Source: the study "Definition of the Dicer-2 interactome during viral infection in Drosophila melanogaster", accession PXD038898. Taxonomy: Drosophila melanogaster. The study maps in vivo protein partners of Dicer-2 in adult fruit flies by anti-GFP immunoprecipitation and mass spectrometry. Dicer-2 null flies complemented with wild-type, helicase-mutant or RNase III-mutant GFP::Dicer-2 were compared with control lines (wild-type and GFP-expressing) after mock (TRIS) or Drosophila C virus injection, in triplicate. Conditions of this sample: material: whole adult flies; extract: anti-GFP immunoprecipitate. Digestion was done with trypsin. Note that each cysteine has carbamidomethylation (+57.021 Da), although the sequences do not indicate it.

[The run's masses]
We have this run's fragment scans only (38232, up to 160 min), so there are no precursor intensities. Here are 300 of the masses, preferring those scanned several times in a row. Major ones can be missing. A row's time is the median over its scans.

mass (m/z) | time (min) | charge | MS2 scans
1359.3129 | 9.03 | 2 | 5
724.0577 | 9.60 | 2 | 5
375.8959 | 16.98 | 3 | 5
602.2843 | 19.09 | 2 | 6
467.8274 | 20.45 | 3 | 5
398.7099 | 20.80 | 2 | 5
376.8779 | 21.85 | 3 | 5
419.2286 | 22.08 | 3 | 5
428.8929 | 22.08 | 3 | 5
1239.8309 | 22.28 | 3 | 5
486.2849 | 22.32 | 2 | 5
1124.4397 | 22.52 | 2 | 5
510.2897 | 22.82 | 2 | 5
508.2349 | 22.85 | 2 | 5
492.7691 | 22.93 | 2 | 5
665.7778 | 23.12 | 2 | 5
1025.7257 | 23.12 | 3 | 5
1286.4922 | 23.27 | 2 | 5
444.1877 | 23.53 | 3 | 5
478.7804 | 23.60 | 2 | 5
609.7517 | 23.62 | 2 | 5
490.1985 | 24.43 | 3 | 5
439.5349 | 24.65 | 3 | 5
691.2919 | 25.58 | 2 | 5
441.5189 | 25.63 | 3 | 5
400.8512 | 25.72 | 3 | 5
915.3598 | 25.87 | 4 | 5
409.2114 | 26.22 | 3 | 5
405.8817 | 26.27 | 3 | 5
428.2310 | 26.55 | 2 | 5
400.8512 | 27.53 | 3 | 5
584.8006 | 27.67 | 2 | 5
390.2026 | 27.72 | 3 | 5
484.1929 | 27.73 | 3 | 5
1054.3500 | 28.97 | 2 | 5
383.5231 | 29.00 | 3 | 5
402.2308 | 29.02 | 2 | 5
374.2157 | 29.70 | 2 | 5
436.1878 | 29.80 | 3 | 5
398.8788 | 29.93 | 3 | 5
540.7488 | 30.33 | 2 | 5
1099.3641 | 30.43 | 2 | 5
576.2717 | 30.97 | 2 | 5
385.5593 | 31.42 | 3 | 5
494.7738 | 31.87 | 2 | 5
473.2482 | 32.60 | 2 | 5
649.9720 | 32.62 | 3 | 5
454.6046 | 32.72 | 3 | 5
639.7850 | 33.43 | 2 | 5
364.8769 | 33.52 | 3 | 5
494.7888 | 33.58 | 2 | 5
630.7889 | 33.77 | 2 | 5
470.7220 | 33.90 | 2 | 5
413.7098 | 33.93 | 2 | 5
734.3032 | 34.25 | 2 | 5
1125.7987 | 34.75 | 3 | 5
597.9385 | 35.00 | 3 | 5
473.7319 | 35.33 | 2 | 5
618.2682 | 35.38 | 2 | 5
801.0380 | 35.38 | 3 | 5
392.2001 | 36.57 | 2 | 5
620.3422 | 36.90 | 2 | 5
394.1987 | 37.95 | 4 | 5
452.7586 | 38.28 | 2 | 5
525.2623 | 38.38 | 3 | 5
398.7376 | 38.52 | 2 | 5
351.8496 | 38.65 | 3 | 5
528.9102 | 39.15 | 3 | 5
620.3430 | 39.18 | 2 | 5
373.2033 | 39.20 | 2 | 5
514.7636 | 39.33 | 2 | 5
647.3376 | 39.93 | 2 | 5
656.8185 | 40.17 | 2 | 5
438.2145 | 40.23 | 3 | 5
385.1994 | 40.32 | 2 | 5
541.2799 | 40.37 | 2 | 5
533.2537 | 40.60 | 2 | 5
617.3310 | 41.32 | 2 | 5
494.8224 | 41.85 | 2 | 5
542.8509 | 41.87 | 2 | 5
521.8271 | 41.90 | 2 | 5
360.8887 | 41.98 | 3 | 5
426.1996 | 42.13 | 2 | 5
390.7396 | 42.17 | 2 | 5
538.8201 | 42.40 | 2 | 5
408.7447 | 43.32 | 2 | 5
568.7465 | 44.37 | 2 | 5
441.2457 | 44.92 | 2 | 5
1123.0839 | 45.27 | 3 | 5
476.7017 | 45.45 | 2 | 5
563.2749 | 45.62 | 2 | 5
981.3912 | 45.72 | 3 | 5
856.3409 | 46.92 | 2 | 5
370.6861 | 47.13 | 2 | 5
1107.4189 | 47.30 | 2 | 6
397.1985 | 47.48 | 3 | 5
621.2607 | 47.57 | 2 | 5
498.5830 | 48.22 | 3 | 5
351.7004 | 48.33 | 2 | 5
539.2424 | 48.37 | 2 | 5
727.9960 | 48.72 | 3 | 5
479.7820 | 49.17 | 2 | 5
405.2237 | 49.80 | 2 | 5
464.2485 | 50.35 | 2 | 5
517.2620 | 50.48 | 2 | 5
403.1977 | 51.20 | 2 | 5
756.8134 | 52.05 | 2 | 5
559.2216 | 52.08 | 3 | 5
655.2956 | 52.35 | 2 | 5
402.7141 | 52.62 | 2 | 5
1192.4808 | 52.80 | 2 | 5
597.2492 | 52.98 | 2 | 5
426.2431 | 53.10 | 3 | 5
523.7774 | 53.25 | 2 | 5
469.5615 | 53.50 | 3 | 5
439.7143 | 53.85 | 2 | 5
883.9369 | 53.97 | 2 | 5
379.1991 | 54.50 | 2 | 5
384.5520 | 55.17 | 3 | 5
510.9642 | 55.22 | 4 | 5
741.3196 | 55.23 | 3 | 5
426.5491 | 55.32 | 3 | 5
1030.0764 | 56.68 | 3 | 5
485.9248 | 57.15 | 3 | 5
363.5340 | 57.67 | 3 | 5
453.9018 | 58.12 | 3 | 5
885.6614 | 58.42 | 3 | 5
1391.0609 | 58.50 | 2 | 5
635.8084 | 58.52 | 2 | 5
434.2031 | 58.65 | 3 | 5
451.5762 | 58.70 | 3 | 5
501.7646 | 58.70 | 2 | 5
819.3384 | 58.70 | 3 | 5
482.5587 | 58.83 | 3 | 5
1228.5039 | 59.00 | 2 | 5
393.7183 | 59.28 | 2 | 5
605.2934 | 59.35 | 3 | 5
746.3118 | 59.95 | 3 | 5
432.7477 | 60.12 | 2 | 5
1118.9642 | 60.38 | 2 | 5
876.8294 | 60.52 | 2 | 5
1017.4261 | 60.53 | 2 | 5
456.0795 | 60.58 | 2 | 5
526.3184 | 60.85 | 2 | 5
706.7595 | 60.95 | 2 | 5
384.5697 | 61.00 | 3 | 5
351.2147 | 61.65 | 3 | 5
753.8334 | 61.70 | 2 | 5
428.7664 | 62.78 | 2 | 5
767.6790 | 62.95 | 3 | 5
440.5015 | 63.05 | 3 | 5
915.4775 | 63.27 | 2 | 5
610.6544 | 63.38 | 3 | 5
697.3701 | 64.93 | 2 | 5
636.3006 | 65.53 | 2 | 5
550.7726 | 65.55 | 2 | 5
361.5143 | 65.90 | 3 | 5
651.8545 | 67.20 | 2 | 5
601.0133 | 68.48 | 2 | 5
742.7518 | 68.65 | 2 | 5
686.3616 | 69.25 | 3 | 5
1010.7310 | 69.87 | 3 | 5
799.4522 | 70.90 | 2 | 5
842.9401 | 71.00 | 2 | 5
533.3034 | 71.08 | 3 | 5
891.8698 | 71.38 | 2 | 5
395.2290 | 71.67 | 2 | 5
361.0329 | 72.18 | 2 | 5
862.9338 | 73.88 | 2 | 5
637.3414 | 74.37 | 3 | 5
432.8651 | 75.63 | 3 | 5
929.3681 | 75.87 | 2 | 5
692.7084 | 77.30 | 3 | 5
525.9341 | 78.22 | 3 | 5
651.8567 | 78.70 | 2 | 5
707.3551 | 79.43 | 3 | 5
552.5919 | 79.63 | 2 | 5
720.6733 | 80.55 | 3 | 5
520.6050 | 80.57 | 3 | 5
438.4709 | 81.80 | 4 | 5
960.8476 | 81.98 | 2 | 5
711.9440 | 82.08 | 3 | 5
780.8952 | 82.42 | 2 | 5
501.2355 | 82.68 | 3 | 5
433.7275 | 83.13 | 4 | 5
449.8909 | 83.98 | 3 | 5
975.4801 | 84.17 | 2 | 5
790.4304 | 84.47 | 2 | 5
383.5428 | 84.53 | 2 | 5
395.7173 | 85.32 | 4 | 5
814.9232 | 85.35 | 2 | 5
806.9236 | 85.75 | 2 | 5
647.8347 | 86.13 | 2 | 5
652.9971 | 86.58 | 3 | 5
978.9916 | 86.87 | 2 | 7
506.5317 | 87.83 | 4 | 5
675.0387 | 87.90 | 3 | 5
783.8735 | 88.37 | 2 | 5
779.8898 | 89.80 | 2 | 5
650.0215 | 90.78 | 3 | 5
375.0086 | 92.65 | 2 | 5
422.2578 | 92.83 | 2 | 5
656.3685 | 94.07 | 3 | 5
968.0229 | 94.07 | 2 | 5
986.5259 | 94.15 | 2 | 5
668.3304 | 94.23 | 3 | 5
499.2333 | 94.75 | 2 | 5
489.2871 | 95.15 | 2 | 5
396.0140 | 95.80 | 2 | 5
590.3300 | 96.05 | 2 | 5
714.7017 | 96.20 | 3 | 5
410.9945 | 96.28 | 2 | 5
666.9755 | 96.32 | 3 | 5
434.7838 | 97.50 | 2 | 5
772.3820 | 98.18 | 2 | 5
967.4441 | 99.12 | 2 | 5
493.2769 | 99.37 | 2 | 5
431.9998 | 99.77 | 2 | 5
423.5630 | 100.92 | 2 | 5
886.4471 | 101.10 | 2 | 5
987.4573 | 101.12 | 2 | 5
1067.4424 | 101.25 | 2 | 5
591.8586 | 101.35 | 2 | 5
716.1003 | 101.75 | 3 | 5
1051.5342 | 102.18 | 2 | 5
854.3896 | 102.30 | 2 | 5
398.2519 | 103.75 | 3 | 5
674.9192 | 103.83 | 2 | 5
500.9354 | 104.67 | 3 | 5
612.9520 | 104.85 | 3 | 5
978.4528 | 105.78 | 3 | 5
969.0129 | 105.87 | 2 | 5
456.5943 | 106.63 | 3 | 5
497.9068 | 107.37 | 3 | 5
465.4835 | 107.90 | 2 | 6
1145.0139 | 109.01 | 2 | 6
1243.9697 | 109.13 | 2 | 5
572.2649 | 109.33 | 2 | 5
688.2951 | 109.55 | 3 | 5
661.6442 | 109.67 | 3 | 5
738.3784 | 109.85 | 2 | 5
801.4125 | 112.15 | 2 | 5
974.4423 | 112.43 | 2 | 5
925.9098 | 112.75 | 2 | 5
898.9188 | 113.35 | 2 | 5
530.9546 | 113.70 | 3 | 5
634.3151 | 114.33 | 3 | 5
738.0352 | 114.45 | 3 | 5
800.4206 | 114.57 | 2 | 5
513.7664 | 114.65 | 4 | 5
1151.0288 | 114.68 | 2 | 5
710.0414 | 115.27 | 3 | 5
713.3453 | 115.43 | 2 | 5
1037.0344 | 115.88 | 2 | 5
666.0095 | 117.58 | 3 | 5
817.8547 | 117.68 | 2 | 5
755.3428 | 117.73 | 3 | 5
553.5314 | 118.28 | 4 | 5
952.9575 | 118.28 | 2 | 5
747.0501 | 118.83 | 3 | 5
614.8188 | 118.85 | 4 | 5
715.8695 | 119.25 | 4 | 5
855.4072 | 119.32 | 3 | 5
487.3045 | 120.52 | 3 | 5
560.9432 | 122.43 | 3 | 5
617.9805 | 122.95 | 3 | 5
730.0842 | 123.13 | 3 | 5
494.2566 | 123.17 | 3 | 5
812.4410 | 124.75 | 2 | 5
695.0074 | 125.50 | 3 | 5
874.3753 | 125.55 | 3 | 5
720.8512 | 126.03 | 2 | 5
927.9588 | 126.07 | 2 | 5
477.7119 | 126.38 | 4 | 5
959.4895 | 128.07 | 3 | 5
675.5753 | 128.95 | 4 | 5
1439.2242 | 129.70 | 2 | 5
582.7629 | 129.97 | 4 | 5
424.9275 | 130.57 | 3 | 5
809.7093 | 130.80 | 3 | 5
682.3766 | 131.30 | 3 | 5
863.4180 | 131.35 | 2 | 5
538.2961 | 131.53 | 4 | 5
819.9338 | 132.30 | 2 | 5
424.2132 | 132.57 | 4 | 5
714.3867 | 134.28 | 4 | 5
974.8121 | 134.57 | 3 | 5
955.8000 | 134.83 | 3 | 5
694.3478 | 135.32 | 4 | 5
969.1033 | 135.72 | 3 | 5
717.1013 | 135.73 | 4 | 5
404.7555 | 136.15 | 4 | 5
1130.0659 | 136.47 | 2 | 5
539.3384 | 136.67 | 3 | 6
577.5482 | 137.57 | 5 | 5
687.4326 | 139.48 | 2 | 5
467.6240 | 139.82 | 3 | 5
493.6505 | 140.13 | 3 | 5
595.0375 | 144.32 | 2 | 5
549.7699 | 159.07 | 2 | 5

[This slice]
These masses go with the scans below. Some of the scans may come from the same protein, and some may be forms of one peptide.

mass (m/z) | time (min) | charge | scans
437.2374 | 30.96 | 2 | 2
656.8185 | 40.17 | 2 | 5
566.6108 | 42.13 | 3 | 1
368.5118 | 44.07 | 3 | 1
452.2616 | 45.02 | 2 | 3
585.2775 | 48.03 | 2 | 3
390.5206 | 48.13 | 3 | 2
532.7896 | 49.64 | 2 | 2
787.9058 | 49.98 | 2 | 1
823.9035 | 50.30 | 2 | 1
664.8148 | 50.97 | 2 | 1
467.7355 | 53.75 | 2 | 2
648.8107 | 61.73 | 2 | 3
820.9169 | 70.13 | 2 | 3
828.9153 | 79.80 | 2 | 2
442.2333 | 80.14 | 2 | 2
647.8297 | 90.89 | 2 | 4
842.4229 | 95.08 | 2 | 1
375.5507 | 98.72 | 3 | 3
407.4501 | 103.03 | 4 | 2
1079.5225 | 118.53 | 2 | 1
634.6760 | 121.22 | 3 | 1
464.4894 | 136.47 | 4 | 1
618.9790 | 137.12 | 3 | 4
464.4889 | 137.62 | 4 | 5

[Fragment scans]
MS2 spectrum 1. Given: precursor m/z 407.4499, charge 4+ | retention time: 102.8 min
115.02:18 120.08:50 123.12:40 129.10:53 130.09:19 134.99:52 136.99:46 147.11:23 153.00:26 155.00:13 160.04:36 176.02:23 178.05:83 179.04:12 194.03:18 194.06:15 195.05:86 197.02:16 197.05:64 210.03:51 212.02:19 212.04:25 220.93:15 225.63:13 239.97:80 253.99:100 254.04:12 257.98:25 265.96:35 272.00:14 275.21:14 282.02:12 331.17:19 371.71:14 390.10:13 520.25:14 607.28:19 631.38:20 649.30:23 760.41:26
Proposed peptide: SSRFEEMEDQLKK - 99%
Fragment ions: y1-H2O at 129.10; imm. F at 120.08; y6 at 760.41; y1 at 147.11; y5 at 631.38; b3 at 331.17; b5 at 607.28; y1-NH3 at 130.09; y2 at 275.21; y6-H2O++ at 371.71

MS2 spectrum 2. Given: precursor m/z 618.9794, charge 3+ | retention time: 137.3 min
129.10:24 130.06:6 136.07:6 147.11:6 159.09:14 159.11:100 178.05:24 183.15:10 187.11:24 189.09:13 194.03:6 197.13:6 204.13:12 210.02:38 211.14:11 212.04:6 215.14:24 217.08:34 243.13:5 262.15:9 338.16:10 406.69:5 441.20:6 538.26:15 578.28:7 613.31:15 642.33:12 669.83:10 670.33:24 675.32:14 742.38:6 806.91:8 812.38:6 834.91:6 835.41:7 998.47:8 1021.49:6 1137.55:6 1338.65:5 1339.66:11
Proposed peptide: ELESIKTELHHFESR - 90%
Fragment ions: a2 at 215.14; parent-NH3+++ at 613.31; y4 at 538.26; y5 at 675.32; y10++ at 642.33; y5++ at 338.16; y2 at 262.15; y13++ at 806.91; y9++ at 578.28; y12++ at 742.38; y6 at 812.38; b4-H2O at 441.20; y9-H2O at 1137.55; b2 at 243.13; y6++ at 406.69

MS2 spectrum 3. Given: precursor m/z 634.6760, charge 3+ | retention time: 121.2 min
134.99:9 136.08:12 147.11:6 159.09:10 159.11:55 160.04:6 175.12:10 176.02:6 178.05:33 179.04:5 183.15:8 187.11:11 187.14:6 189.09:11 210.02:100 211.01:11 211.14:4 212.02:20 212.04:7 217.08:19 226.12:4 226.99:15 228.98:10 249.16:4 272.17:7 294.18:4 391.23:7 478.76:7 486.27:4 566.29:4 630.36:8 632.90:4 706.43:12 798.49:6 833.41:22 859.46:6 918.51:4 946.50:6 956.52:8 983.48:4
Proposed peptide: LRTDFAELPGATPAAPFK - 90%
Fragment ions: b7 at 833.41; y10 at 956.52; y6 at 630.36; y10++ at 478.76; y3 at 391.23; b8 at 946.50; y1 at 147.11; b4 at 486.27; y2 at 294.18; a8 at 918.51

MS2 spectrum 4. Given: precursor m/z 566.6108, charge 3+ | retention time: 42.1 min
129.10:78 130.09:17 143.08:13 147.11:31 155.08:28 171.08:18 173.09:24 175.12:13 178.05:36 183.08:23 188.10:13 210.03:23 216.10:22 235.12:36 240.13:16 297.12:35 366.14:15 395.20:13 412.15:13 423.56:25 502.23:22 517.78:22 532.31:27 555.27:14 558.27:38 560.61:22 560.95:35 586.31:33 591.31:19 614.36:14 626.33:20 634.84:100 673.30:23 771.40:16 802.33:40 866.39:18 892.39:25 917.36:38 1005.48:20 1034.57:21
Proposed peptide: EANDPHFQQVKQEK - 90%
Fragment ions: y10++ at 634.84; y1-H2O at 129.10; int(PH) at 235.12; b3-H2O at 297.12; parent-H2O+++ iso1 at 560.95; y9++ at 586.31; y1 at 147.11; y4 at 532.31; a2 at 173.09; b2-H2O at 183.08; parent-H2O+++ at 560.61; y8++ at 517.78; y8 at 1034.57; y10-NH3++ at 626.33; y1-NH3 at 130.09; b4-H2O at 412.15

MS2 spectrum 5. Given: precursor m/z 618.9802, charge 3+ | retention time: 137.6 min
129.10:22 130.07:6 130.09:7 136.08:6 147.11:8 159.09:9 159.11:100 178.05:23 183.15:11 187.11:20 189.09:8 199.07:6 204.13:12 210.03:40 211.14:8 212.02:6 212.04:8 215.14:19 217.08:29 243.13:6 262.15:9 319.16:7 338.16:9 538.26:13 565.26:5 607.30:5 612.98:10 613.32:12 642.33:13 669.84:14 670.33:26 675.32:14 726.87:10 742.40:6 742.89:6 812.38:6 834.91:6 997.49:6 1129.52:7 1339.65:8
The same precursor as scan 2 and at about the same time. The peaks in common include scan 2's b2, y2, y4, y5, y5++, y6 and y10++.
Proposed peptide: ELESIKTELHHFESR - 99%
Fragment ions: a2 at 215.14; y5 at 675.32; y10++ at 642.33; y4 at 538.26; parent-H2O+++ iso1 at 613.32; parent-H2O+++ at 612.98; y5++ at 338.16; y2 at 262.15; b2 at 243.13; y6 at 812.38

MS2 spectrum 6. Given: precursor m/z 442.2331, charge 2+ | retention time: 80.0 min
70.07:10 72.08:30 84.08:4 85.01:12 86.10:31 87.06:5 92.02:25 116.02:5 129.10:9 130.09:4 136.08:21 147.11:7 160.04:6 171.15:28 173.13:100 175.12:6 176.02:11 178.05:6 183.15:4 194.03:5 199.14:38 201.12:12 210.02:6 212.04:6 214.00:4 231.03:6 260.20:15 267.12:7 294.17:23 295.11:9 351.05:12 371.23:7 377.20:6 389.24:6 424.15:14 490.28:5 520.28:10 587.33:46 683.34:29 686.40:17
Proposed peptide: SLYMELK - 99%
Fragment ions: a2 at 173.13; imm. L/I at 86.10; y5 at 683.34; imm. Y at 136.08; y2 at 260.20; int(YME) at 424.15; b2 at 201.12; y4 at 520.28; y1-H2O at 129.10; y3-H2O at 371.23; y1 at 147.11; y3 at 389.24; imm. K-NH3 at 84.08; y1-NH3 at 130.09
Another precursor seems to contribute: VVVPIAMR (2+), giving y1 at 175.12; b2 at 199.14; y3 at 377.20; y4 at 490.28; y5 at 587.33; y6 at 686.40

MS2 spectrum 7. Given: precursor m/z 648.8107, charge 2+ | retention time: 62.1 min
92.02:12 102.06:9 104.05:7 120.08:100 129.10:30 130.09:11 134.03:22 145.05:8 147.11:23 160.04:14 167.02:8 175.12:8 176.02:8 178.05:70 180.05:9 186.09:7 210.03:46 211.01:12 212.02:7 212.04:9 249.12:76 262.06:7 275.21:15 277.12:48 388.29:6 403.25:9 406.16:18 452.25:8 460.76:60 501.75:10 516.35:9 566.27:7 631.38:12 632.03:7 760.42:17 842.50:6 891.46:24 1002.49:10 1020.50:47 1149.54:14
Compared with scan 1, this peptide measures about 330.16 Da lighter. Shared peaks include that scan's y1, y2 and y6. Moved by the same mass: scan 1's b5 to 277.12 (b2 here).
Proposed peptide: FEEMEDQLKK - 99%
Fragment ions: imm. F at 120.08; a2 at 249.12; b2 at 277.12; y8 at 1020.50; y1-H2O at 129.10; y7 at 891.46; y1 at 147.11; b3 at 406.16; y6 at 760.42; y2 at 275.21; y9 at 1149.54; y1-NH3 at 130.09; y8-H2O at 1002.49; y8-H2O++ at 501.75; imm. E at 102.06; y4 at 516.35; y9-H2O++ at 566.27; imm. M at 104.05; y3 at 388.29

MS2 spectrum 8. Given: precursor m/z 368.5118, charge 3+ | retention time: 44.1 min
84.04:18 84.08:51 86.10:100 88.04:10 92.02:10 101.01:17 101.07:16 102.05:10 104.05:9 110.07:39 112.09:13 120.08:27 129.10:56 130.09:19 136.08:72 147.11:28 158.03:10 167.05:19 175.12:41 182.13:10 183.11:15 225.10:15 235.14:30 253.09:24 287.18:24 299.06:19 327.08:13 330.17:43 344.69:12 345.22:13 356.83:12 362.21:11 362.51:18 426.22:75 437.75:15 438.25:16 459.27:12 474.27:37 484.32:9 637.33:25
Proposed peptide: DHYDRLER - 95%
Fragment ions: imm. L/I at 86.10; y6++ at 426.22; imm. Y at 136.08; y7+++ at 330.17; y1 at 175.12; imm. H at 110.07; b2 at 253.09; y4++ at 287.18; parent-H2O+++ at 362.51; imm. E-H2O at 84.04; a2 at 225.10; imm. R-NH3 at 112.09; y5++ at 344.69; imm. E at 102.05; a1 at 88.04

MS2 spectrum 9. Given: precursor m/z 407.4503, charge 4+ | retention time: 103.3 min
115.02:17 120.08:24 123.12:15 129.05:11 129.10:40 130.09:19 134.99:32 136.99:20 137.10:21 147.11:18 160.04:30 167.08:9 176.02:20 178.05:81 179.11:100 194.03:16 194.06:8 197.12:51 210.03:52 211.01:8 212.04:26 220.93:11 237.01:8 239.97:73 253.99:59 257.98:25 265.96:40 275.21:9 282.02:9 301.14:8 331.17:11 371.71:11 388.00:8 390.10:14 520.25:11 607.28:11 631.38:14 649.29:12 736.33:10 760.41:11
The same precursor as scan 1. Recurring here: scan 1's b3, b5, y1, y2, y5 and y6.
Proposed peptide: SSRFEEMEDQLKK - 90%
Fragment ions: y1-H2O at 129.10; imm. F at 120.08; y1-NH3 at 130.09; y1 at 147.11; y5 at 631.38; b3 at 331.17; y6-H2O++ at 371.71; y6 at 760.41; b5 at 607.28; b6 at 736.33; y2 at 275.21

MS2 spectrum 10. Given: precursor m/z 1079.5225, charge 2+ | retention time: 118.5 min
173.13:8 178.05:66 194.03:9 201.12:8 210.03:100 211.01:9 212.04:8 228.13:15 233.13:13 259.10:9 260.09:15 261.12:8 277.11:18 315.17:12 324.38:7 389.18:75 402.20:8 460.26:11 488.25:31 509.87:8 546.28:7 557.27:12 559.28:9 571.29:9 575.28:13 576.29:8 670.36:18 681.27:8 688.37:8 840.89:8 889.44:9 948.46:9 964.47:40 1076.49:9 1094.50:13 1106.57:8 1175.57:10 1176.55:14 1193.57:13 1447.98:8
Proposed peptide: unidentified

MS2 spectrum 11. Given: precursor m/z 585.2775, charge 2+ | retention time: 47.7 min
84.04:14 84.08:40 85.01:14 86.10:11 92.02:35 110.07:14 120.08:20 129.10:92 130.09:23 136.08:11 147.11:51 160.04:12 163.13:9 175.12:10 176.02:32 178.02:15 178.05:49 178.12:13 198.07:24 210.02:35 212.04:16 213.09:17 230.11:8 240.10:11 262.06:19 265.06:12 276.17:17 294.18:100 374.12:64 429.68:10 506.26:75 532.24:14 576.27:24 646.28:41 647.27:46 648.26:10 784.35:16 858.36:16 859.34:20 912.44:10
Proposed peptide: QEKYDPDFK - 99%
Fragment ions: y2 at 294.18; y1-H2O at 129.10; y4 at 506.26; y1 at 147.11; b5-NH3 at 647.27; b5-H2O at 646.28; imm. K-NH3 at 84.08; parent-H2O++ at 576.27; y1-NH3 at 130.09; b7-NH3 at 859.34; imm. F at 120.08; int(DP) at 213.09; y2-H2O at 276.17; b7-H2O at 858.36; y6 at 784.35; imm. E-H2O at 84.04; b4-NH3 at 532.24; imm. Y at 136.08; b2-H2O at 240.10; y7 at 912.44; b7-H2O++ at 429.68; a2 at 230.11

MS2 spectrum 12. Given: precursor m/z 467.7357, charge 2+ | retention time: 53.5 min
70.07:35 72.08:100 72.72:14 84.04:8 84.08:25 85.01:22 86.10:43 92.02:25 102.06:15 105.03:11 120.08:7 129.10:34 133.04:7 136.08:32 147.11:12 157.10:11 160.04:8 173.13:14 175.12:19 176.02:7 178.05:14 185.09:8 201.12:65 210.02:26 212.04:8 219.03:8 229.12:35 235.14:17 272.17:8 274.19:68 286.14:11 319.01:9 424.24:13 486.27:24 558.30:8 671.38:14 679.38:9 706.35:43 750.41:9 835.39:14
Proposed peptide: VEGYPDVR - 99%
Fragment ions: imm. V at 72.08; y2 at 274.19; a2 at 201.12; y6 at 706.35; b2 at 229.12; imm. P at 70.07; imm. Y at 136.08; y4 at 486.27; y1 at 175.12; imm. E at 102.06; y7 at 835.39; b3 at 286.14; imm. E-H2O at 84.04

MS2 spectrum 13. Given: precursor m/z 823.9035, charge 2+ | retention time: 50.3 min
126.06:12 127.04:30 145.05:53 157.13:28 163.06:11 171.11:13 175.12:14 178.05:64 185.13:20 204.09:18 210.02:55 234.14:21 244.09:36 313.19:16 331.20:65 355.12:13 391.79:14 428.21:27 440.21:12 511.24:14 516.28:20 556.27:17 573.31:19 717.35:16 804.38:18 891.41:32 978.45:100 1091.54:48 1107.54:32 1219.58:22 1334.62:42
Proposed peptide: ALQDGALSSSGSGGQPSK - 99%
Fragment ions: y11 at 978.45; y3 at 331.20; y12 at 1091.54; y15 at 1334.62; int(QD) at 244.09; y10 at 891.41; a2 at 157.13; b4 at 428.21; y14 at 1219.58; y2 at 234.14; y5 at 516.28; b2 at 185.13; y6 at 573.31; y9 at 804.38; b6 at 556.27; b3 at 313.19; y8 at 717.35

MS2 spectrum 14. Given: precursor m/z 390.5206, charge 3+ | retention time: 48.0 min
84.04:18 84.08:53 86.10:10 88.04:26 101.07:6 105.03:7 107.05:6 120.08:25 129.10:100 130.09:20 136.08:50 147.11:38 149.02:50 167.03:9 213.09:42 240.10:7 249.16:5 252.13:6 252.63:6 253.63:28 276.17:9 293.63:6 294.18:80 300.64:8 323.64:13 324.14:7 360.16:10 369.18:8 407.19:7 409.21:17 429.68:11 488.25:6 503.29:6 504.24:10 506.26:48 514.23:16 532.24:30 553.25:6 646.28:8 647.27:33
Same neutral mass as scan 11, in a different charge state and at about the same time. Recurring here: that scan's y1, y2 and y4.
Proposed peptide: QEKYDPDFK - 99%
Fragment ions: y1-H2O at 129.10; y2 at 294.18; imm. K-NH3 at 84.08; imm. Y at 136.08; y4 at 506.26; int(DP) at 213.09; y1 at 147.11; b5-NH3 at 647.27; b4-NH3 at 532.24; y4++ at 253.63; imm. D at 88.04; imm. F at 120.08; y1-NH3 at 130.09; imm. E-H2O at 84.04; y3 at 409.21; b5-H2O++ at 323.64; b7-H2O++ at 429.68; int(KYDP) at 504.24; int(PDF) at 360.16; y2-H2O at 276.17; b5-H2O at 646.28; b3-NH3 at 369.18; int(KYD) at 407.19; b2-H2O at 240.10; a1 at 101.07; y4-H2O at 488.25

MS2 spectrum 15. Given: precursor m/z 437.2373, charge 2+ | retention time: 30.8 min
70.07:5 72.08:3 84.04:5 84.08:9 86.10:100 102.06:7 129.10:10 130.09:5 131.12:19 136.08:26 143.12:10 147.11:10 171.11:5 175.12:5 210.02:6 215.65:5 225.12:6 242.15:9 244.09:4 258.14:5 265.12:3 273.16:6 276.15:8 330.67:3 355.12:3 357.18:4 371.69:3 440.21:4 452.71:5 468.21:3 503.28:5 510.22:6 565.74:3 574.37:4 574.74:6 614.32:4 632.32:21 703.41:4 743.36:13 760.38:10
Proposed peptide: LQENIEK - 99%
Fragment ions: imm. L/I at 86.10; y5 at 632.32; y6-NH3 at 743.36; y1-H2O at 129.10; y6 at 760.38; y1 at 147.11; b2 at 242.15; imm. K-NH3 at 84.08; y2 at 276.15; imm. E at 102.06; b2-NH3 at 225.12; y2-H2O at 258.14; y4 at 503.28; y1-NH3 at 130.09; imm. E-H2O at 84.04; y5-H2O at 614.32; int(EN) at 244.09; int(ENI) at 357.18; y6-H2O++ at 371.69; b4-NH3 at 468.21

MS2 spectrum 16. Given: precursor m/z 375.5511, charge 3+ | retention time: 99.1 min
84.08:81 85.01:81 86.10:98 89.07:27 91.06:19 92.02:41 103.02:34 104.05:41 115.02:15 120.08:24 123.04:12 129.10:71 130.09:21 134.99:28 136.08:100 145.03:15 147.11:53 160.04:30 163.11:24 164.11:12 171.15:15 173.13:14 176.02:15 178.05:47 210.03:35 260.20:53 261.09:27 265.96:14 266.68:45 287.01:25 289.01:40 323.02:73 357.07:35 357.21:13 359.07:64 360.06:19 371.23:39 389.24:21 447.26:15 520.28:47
Relative to scan 6, this peptide measures about 241.18 Da heavier. The peaks in common include scan 6's y1, y2, y3 and y4.
Proposed peptide: LKSLYMELK - 90%
Fragment ions: imm. Y at 136.08; imm. L/I at 86.10; imm. K-NH3 at 84.08; y1-H2O at 129.10; y2 at 260.20; y1 at 147.11; y4 at 520.28; imm. M at 104.05; y3-H2O at 371.23; y3 at 389.24; y1-NH3 at 130.09

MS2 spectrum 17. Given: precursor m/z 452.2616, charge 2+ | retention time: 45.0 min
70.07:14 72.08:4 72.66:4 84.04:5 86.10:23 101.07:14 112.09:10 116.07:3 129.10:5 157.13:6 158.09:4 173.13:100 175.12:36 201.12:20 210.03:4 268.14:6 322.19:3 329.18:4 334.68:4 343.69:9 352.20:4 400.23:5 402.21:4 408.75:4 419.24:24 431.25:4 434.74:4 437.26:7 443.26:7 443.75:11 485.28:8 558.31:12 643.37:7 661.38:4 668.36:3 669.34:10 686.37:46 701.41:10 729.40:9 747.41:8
Proposed peptide: SIQRPFR - 99%
Fragment ions: a2 at 173.13; y5-NH3 at 686.37; y1 at 175.12; y3 at 419.24; imm. L/I at 86.10; b2 at 201.12; imm. P at 70.07; imm. Q at 101.07; y4-NH3 at 558.31; parent-NH3++ at 443.75; imm. R-NH3 at 112.09; a6 at 701.41; b6 at 729.40; y5-NH3++ at 343.69; b4 at 485.28; parent-H2O++ at 443.26; y6-NH3++ at 400.23; imm. Q-NH3 at 84.04; y3-NH3 at 402.21; y1-NH3 at 158.09; y6++ at 408.75; y5++ at 352.20; b3 at 329.18; y2 at 322.19

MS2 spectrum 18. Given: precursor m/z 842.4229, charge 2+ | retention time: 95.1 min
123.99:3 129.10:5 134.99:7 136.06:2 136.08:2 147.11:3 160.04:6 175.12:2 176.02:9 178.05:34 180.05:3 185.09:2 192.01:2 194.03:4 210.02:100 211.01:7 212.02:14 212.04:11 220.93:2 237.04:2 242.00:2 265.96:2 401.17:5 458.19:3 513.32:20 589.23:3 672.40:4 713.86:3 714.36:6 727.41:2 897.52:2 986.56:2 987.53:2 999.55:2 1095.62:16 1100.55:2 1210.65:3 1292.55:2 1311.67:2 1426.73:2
Proposed peptide: MGPSTDPTAVVDPQLR - 90%
Fragment ions: y4 at 513.32; y10 at 1095.62; y11 at 1210.65; b6 at 589.23; y8 at 897.52; y6 at 727.41; y1 at 175.12

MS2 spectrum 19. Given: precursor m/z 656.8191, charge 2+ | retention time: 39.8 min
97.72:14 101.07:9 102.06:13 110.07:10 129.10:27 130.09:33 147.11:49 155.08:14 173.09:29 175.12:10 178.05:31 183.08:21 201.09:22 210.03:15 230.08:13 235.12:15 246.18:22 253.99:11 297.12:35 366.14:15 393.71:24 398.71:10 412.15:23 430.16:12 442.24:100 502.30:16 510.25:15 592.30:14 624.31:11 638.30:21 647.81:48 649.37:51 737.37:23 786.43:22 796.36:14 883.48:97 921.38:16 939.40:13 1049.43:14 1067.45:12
Against scan 4, this peptide measures about 385.19 Da lighter. Shared peaks include scan 4's y1. Shifted by that mass, divided by the ion's charge: scan 4's y8 to 649.37 (y5 here), y9++ to 393.71 (y6++ here), y10++ to 442.24 (y7++ here).
Proposed peptide: EANDPHFQQVK - 99%
Fragment ions: y7++ at 442.24; y7 at 883.48; y5 at 649.37; y1 at 147.11; parent-H2O++ at 647.81; b3-H2O at 297.12; y1-NH3 at 130.09; a2 at 173.09; y1-H2O at 129.10; y6++ at 393.71; b4-H2O at 412.15; int(PHFQQV) at 737.37; b2 at 201.09; y6 at 786.43; y2 at 246.18; b2-H2O at 183.08; y4 at 502.30; b8-H2O at 921.38; int(PHFQ) at 510.25; int(PH) at 235.12; b9-H2O at 1049.43; y10++ at 592.30; int(ND) at 230.08; b8 at 939.40; a1 at 102.06; b4 at 430.16; b9 at 1067.45; imm. H at 110.07; imm. Q at 101.07

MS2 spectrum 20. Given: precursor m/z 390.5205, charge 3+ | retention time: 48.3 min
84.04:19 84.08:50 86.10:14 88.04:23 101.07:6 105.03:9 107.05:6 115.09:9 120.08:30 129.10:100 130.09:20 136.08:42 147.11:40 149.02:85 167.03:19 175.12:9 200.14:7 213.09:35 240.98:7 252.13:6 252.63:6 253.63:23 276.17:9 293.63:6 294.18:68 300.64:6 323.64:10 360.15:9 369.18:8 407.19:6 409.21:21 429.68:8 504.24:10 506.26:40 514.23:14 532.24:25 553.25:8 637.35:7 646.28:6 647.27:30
The same precursor as scan 14 and at about the same time. The peaks in common include that scan's y1, y2, y3, y4 and y4++.
Proposed peptide: QEKYDPDFK - 99%
Fragment ions: y1-H2O at 129.10; y2 at 294.18; imm. K-NH3 at 84.08; imm. Y at 136.08; y1 at 147.11; y4 at 506.26; int(DP) at 213.09; imm. F at 120.08; b5-NH3 at 647.27; b4-NH3 at 532.24; y4++ at 253.63; imm. D at 88.04; y3 at 409.21; y1-NH3 at 130.09; imm. E-H2O at 84.04; b5-H2O++ at 323.64; int(KYDP) at 504.24; int(PDF) at 360.15; y2-H2O at 276.17; b7-H2O++ at 429.68; b3-NH3 at 369.18; b5-H2O at 646.28; a1 at 101.07; int(KYD) at 407.19

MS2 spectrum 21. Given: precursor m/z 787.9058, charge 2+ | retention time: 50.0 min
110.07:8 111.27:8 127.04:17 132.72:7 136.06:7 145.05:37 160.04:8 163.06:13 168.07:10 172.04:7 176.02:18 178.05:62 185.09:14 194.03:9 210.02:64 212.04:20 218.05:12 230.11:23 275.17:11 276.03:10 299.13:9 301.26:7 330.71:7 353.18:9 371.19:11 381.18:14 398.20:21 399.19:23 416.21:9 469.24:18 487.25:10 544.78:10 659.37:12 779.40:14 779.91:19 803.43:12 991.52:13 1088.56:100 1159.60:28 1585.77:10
Proposed peptide: QTSVAPTSGSPTSVAGK - 90%
Fragment ions: y12 at 1088.56; y13 at 1159.60; b2 at 230.11; b4-NH3 at 399.19; b4-H2O at 398.20; parent-NH3++ iso1 at 779.91; b5-H2O at 469.24; int(SP) at 185.09; parent-NH3++ at 779.40; y11 at 991.52; y7 at 659.37; y9 at 803.43; y3 at 275.17; b5 at 487.25; y12++ at 544.78; b3-H2O at 299.13; b4 at 416.21

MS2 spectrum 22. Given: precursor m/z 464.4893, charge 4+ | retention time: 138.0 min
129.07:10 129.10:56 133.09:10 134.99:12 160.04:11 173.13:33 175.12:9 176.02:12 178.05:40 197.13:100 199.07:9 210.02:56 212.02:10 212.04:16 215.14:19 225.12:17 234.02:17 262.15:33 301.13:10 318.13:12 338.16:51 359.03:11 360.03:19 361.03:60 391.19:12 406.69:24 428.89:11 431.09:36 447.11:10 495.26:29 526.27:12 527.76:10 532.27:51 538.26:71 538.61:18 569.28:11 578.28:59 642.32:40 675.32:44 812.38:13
The same neutral mass as scan 5, in a different charge state and at about the same time. Recurring here: scan 5's y2, y4, y5, y5++, y6 and y10++.
Proposed peptide: ELESIKTELHHFESR - 99%
Fragment ions: y4 at 538.26; y9++ at 578.28; y5++ at 338.16; y5 at 675.32; y10++ at 642.32; y2 at 262.15; y12+++ at 495.26; y6++ at 406.69; a2 at 215.14; b2-H2O at 225.12; y6 at 812.38; y3 at 391.19; y9-H2O++ at 569.28; y8++ at 527.76; y1 at 175.12

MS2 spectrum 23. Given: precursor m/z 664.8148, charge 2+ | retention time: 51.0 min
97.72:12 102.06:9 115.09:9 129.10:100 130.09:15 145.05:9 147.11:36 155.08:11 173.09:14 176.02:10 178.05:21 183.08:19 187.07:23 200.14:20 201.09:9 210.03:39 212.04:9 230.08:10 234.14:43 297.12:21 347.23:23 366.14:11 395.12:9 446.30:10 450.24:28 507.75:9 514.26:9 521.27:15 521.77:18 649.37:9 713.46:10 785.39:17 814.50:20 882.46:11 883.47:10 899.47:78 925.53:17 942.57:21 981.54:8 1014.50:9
Compared with scan 19, this peptide measures about 15.99 Da heavier. Recurring here: scan 19's b2, y1 and y5. Moved by the same mass, divided by the ion's charge: that scan's y7 to 899.47, y7++ to 450.24.
Proposed peptide: EANDPH[+15.9949]FQQVK - 50%; else EANDP[+15.9949]HFQQVK - 20%
The fragments leave the site open.
Fragment ions, taking the likeliest candidate: y1-H2O at 129.10; y7 at 899.47; y1 at 147.11; y7++ at 450.24; b3-H2O at 297.12; b2-H2O at 183.08; y6-NH3 at 785.39; y1-NH3 at 130.09; a2 at 173.09; int(DPH[+15.9949]) at 366.14; y8++ at 507.75; y8 at 1014.50; b2 at 201.09; a1 at 102.06; y5 at 649.37

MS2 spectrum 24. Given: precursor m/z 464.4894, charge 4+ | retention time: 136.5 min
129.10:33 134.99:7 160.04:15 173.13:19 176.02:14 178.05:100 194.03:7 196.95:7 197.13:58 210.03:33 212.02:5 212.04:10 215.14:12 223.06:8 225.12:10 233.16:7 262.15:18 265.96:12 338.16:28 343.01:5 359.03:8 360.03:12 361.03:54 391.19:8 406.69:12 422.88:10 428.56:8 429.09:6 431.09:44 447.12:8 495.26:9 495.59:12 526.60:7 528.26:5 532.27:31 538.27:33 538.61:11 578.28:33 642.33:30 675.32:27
Same precursor as scan 22. Recurring here: scan 22's y3, y4, y5, y5++, y6++, y9++, y10++ and y12+++.
Proposed peptide: ELESIKTELHHFESR - 99%
Fragment ions: y4 at 538.27; y9++ at 578.28; y10++ at 642.33; y5++ at 338.16; y5 at 675.32; y2 at 262.15; y12+++ iso1 at 495.59; a2 at 215.14; y6++ at 406.69; b2-H2O at 225.12; y12+++ at 495.26; y3 at 391.19; y10+++ at 428.56

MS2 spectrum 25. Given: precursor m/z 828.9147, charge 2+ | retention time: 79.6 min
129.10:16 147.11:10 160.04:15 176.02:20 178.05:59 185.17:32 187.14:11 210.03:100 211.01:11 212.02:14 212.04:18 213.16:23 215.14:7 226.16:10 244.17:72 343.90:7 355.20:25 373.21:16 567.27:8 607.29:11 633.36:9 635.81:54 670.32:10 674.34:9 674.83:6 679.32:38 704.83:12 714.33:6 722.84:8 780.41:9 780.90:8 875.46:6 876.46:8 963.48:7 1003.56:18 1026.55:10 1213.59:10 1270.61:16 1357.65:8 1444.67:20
Proposed peptide: LVSSGPH[+15.9949]SQDFIEPK - 50%; else LVSSGP[+15.9949]HSQDFIEPK - 20%
The fragments leave the site open.
Fragment ions, taking the likeliest candidate: y2 at 244.17; y11++ at 635.81; y12++ at 679.32; a2 at 185.17; y3-H2O at 355.20; b2 at 213.16; y13 at 1444.67; y3 at 373.21; y1-H2O at 129.10; y11 at 1270.61; y10++ at 607.29; y10 at 1213.59; y2-H2O at 226.16; y12-H2O++ at 670.32; y1 at 147.11; y5 at 633.36; y7 at 876.46; y13++ at 722.84; y12 at 1357.65; y8 at 963.48; y13-NH3++ at 714.33

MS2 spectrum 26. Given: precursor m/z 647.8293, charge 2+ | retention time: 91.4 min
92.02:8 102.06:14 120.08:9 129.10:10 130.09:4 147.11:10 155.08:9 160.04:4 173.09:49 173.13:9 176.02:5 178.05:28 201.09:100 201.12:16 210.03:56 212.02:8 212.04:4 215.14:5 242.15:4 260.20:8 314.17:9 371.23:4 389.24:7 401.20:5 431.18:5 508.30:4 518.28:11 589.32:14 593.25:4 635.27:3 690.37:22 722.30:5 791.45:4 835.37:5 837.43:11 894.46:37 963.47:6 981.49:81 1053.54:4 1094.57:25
Proposed peptide: AEISGFTAEELK - 99%
Fragment ions: b2 at 201.09; y9 at 981.49; a2 at 173.09; y8 at 894.46; y10 at 1094.57; y6 at 690.37; int(IS) at 201.12; y5 at 589.32; imm. E at 102.06; y7 at 837.43; y4 at 518.28; y1-H2O at 129.10; y1 at 147.11; int(IS-CO) at 173.13; imm. F at 120.08; b3 at 314.17; y2 at 260.20; y3 at 389.24; y9-H2O at 963.47; b4 at 401.20; int(TAEE) at 431.18; y3-H2O at 371.23; y1-NH3 at 130.09

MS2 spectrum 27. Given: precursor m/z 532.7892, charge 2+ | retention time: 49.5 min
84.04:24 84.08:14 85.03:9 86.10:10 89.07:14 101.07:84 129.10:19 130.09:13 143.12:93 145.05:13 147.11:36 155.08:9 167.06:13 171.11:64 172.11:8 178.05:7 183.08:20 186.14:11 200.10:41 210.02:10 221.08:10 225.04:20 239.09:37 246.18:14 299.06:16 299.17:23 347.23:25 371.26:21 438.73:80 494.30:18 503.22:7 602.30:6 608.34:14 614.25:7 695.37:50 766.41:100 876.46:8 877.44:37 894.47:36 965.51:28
Proposed peptide: VAQASNFTVK - 99%
Fragment ions: y7 at 766.41; a2 at 143.12; imm. Q at 101.07; y8-H2O++ at 438.73; b2 at 171.11; y6 at 695.37; int(AQ) at 200.10; y8-NH3 at 877.44; y1 at 147.11; y8 at 894.47; y9 at 965.51; y3 at 347.23; imm. Q-NH3 at 84.04; b3 at 299.17; y1-H2O at 129.10; y4 at 494.30; y2 at 246.18; imm. K-NH3 at 84.08; y5 at 608.34; y1-NH3 at 130.09; int(AQ-CO) at 172.11; y8-H2O at 876.46

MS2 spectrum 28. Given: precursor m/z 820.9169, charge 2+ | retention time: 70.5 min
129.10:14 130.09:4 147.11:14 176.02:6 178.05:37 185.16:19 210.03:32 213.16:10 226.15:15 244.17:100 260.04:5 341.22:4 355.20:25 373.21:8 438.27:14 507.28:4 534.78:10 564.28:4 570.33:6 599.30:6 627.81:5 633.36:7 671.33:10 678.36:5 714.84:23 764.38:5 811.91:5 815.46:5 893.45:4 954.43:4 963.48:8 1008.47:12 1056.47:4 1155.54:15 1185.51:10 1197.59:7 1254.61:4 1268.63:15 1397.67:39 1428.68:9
Proposed peptide: LVSSGPHSQDFIEPK - 99%
Fragment ions: y2 at 244.17; b13 at 1397.67; y3-H2O at 355.20; y13++ at 714.84; a2 at 185.16; y2-H2O at 226.15; b11 at 1155.54; b12 at 1268.63; y1-H2O at 129.10; y1 at 147.11; b10 at 1008.47; b2 at 213.16; y12++ at 671.33; y13 at 1428.68; y8 at 963.48; y3 at 373.21; y5 at 633.36; y10 at 1197.59; y10++ at 599.30; parent-H2O++ at 811.91; b7 at 678.36; y14++ at 764.38; y11++ at 627.81; y1-NH3 at 130.09; b9 at 893.45; y11 at 1254.61

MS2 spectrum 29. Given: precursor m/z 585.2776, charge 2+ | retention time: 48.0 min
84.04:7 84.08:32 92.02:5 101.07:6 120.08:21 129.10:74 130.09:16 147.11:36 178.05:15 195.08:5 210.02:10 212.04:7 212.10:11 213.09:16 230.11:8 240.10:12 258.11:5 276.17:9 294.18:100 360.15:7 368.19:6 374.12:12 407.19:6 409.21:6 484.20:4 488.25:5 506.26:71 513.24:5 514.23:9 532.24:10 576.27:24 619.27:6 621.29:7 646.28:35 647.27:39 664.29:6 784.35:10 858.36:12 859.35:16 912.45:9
Same precursor as scan 11 and at about the same time. Shared peaks include that scan's y1, y2, y4, y6 and y7.
Proposed peptide: QEKYDPDFK - 99%
Fragment ions: y2 at 294.18; y1-H2O at 129.10; y4 at 506.26; b5-NH3 at 647.27; y1 at 147.11; b5-H2O at 646.28; imm. K-NH3 at 84.08; parent-H2O++ at 576.27; imm. F at 120.08; b7-NH3 at 859.35; int(DP) at 213.09; y1-NH3 at 130.09; b2-H2O at 240.10; b7-H2O at 858.36; b4-NH3 at 532.24; y6 at 784.35; y2-H2O at 276.17; y7 at 912.45; a2 at 230.11; y5 at 621.29; int(PDF) at 360.15; imm. E-H2O at 84.04; b5 at 664.29; y3 at 409.21; b3-H2O at 368.19; a1 at 101.07; int(KYD) at 407.19; b2 at 258.11; y4-H2O at 488.25

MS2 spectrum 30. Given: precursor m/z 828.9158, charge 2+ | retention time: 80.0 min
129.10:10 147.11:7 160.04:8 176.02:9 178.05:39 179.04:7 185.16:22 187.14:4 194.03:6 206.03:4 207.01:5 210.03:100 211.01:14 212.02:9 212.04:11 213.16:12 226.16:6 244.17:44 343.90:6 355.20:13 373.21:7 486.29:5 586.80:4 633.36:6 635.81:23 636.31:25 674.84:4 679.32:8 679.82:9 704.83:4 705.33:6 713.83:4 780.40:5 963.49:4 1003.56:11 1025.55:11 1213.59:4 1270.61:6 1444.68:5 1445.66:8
Relative to scan 28, the neutral mass is about 16.00 Da heavier. Recurring here: scan 28's b2, y1, y2, y3, y5 and y8. Shifted by that mass, divided by the ion's charge: that scan's y10 to 1213.59, y11 to 1270.61, y11++ to 635.81, y12++ to 679.32, y13 to 1444.68.
Proposed peptide: LVSSGPH[+15.9949]SQDFIEPK - 50%; else LVSSGP[+15.9949]HSQDFIEPK - 20%
The fragments leave the site open.
Fragment ions, taking the likeliest candidate: y2 at 244.17; y11++ iso1 at 636.31; y11++ at 635.81; a2 at 185.16; y3-H2O at 355.20; b2 at 213.16; y1-H2O at 129.10; y12++ iso1 at 679.82; y12++ at 679.32; y1 at 147.11; y3 at 373.21; y11 at 1270.61; y2-H2O at 226.16; y5 at 633.36; y4 at 486.29; y13 at 1444.68; y13-H2O++ at 713.83; y10 at 1213.59; y8 at 963.49

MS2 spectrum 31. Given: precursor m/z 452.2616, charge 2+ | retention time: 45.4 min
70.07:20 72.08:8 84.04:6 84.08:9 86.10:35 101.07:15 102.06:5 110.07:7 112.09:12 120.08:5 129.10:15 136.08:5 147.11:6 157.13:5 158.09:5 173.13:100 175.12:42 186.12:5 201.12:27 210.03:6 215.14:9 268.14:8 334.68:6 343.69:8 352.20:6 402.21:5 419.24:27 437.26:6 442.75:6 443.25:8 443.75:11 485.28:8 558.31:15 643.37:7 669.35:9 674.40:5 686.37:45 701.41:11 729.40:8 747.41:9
Same precursor as scan 17 and at about the same time. Recurring here: scan 17's b2, b4, b6, y1, y3 and y5++.
Proposed peptide: SIQRPFR - 70%
Fragment ions: a2 at 173.13; y5-NH3 at 686.37; y1 at 175.12; imm. L/I at 86.10; b2 at 201.12; y3 at 419.24; imm. P at 70.07; imm. Q at 101.07; y4-NH3 at 558.31; imm. R-NH3 at 112.09; parent-NH3++ at 443.75; a6 at 701.41; parent-H2O++ at 443.25; y5-NH3++ at 343.69; b4 at 485.28; b6 at 729.40; imm. Q-NH3 at 84.04; y5++ at 352.20; y3-NH3 at 402.21; y1-NH3 at 158.09; imm. F at 120.08

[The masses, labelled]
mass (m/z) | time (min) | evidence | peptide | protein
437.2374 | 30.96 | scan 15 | LQENIEK | LD29322p (Q9VH64)
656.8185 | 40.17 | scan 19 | EANDPHFQQVK | LD29322p (Q9VH64)
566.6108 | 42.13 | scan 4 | EANDPHFQQVKQEK | LD29322p (Q9VH64)
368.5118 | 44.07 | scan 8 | DHYDRLER | LD29322p (Q9VH64)
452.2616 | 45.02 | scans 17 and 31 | SIQRPFR | LD29322p (Q9VH64)
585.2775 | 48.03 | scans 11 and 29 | QEKYDPDFK | LD29322p (Q9VH64)
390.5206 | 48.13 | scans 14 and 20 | QEKYDPDFK | LD29322p (Q9VH64)
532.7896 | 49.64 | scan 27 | VAQASNFTVK | LD29322p (Q9VH64)
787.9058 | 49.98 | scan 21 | QTSVAPTSGSPTSVAGK | Uncharacterized protein, isoform T (B7YZL3)
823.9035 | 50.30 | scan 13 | ALQDGALSSSGSGGQPSK | Uncharacterized protein, isoform T (B7YZL3)
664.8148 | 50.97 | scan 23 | EANDPH[+15.9949]FQQVK (uncertain) | LD29322p (Q9VH64), if the peptide is right
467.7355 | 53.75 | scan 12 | VEGYPDVR | Uncharacterized protein, isoform T (B7YZL3)
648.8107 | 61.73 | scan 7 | FEEMEDQLKK | LD29322p (Q9VH64)
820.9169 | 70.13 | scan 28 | LVSSGPHSQDFIEPK | LD29322p (Q9VH64)
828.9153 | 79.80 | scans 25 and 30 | LVSSGPH[+15.9949]SQDFIEPK (uncertain) | LD29322p (Q9VH64), if the peptide is right
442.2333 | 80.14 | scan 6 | SLYMELK | LD29322p (Q9VH64)
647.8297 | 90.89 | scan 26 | AEISGFTAEELK | LD29322p (Q9VH64)
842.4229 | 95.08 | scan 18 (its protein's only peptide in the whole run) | MGPSTDPTAVVDPQLR | GH11762p (Q9VY05) (rests on one peptide)
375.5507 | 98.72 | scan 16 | LKSLYMELK | LD29322p (Q9VH64)
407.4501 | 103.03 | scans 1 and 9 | SSRFEEMEDQLKK | LD29322p (Q9VH64)
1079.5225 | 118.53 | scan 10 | not assigned | -
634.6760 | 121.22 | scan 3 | LRTDFAELPGATPAAPFK | nito
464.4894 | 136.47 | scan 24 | ELESIKTELHHFESR | LD29322p (Q9VH64)
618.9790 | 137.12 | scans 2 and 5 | ELESIKTELHHFESR | LD29322p (Q9VH64)
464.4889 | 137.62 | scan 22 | ELESIKTELHHFESR | LD29322p (Q9VH64)

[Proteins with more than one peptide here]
- Scans 1, 2, 4, 5, 6, 7, 8, 9, 11, 14, 15, 16, 17, 19, 20, 22, 24, 26, 27, 28 and 29: 14 peptides of LD29322p (Dmel\CG8507, Q9VH64). These scans cover residues 35-61, 81-89, 173-184, 265-287, 294-318, 345-357 and 365-371 of its 379 residues. Scans 23, 25, 30 and 31 may belong here too.
- Scans 12, 13 and 21: 3 peptides of Uncharacterized protein, isoform T (10737, B7YZL3). These scans cover residues 64-80, 293-300 and 551-568 of its 955 residues.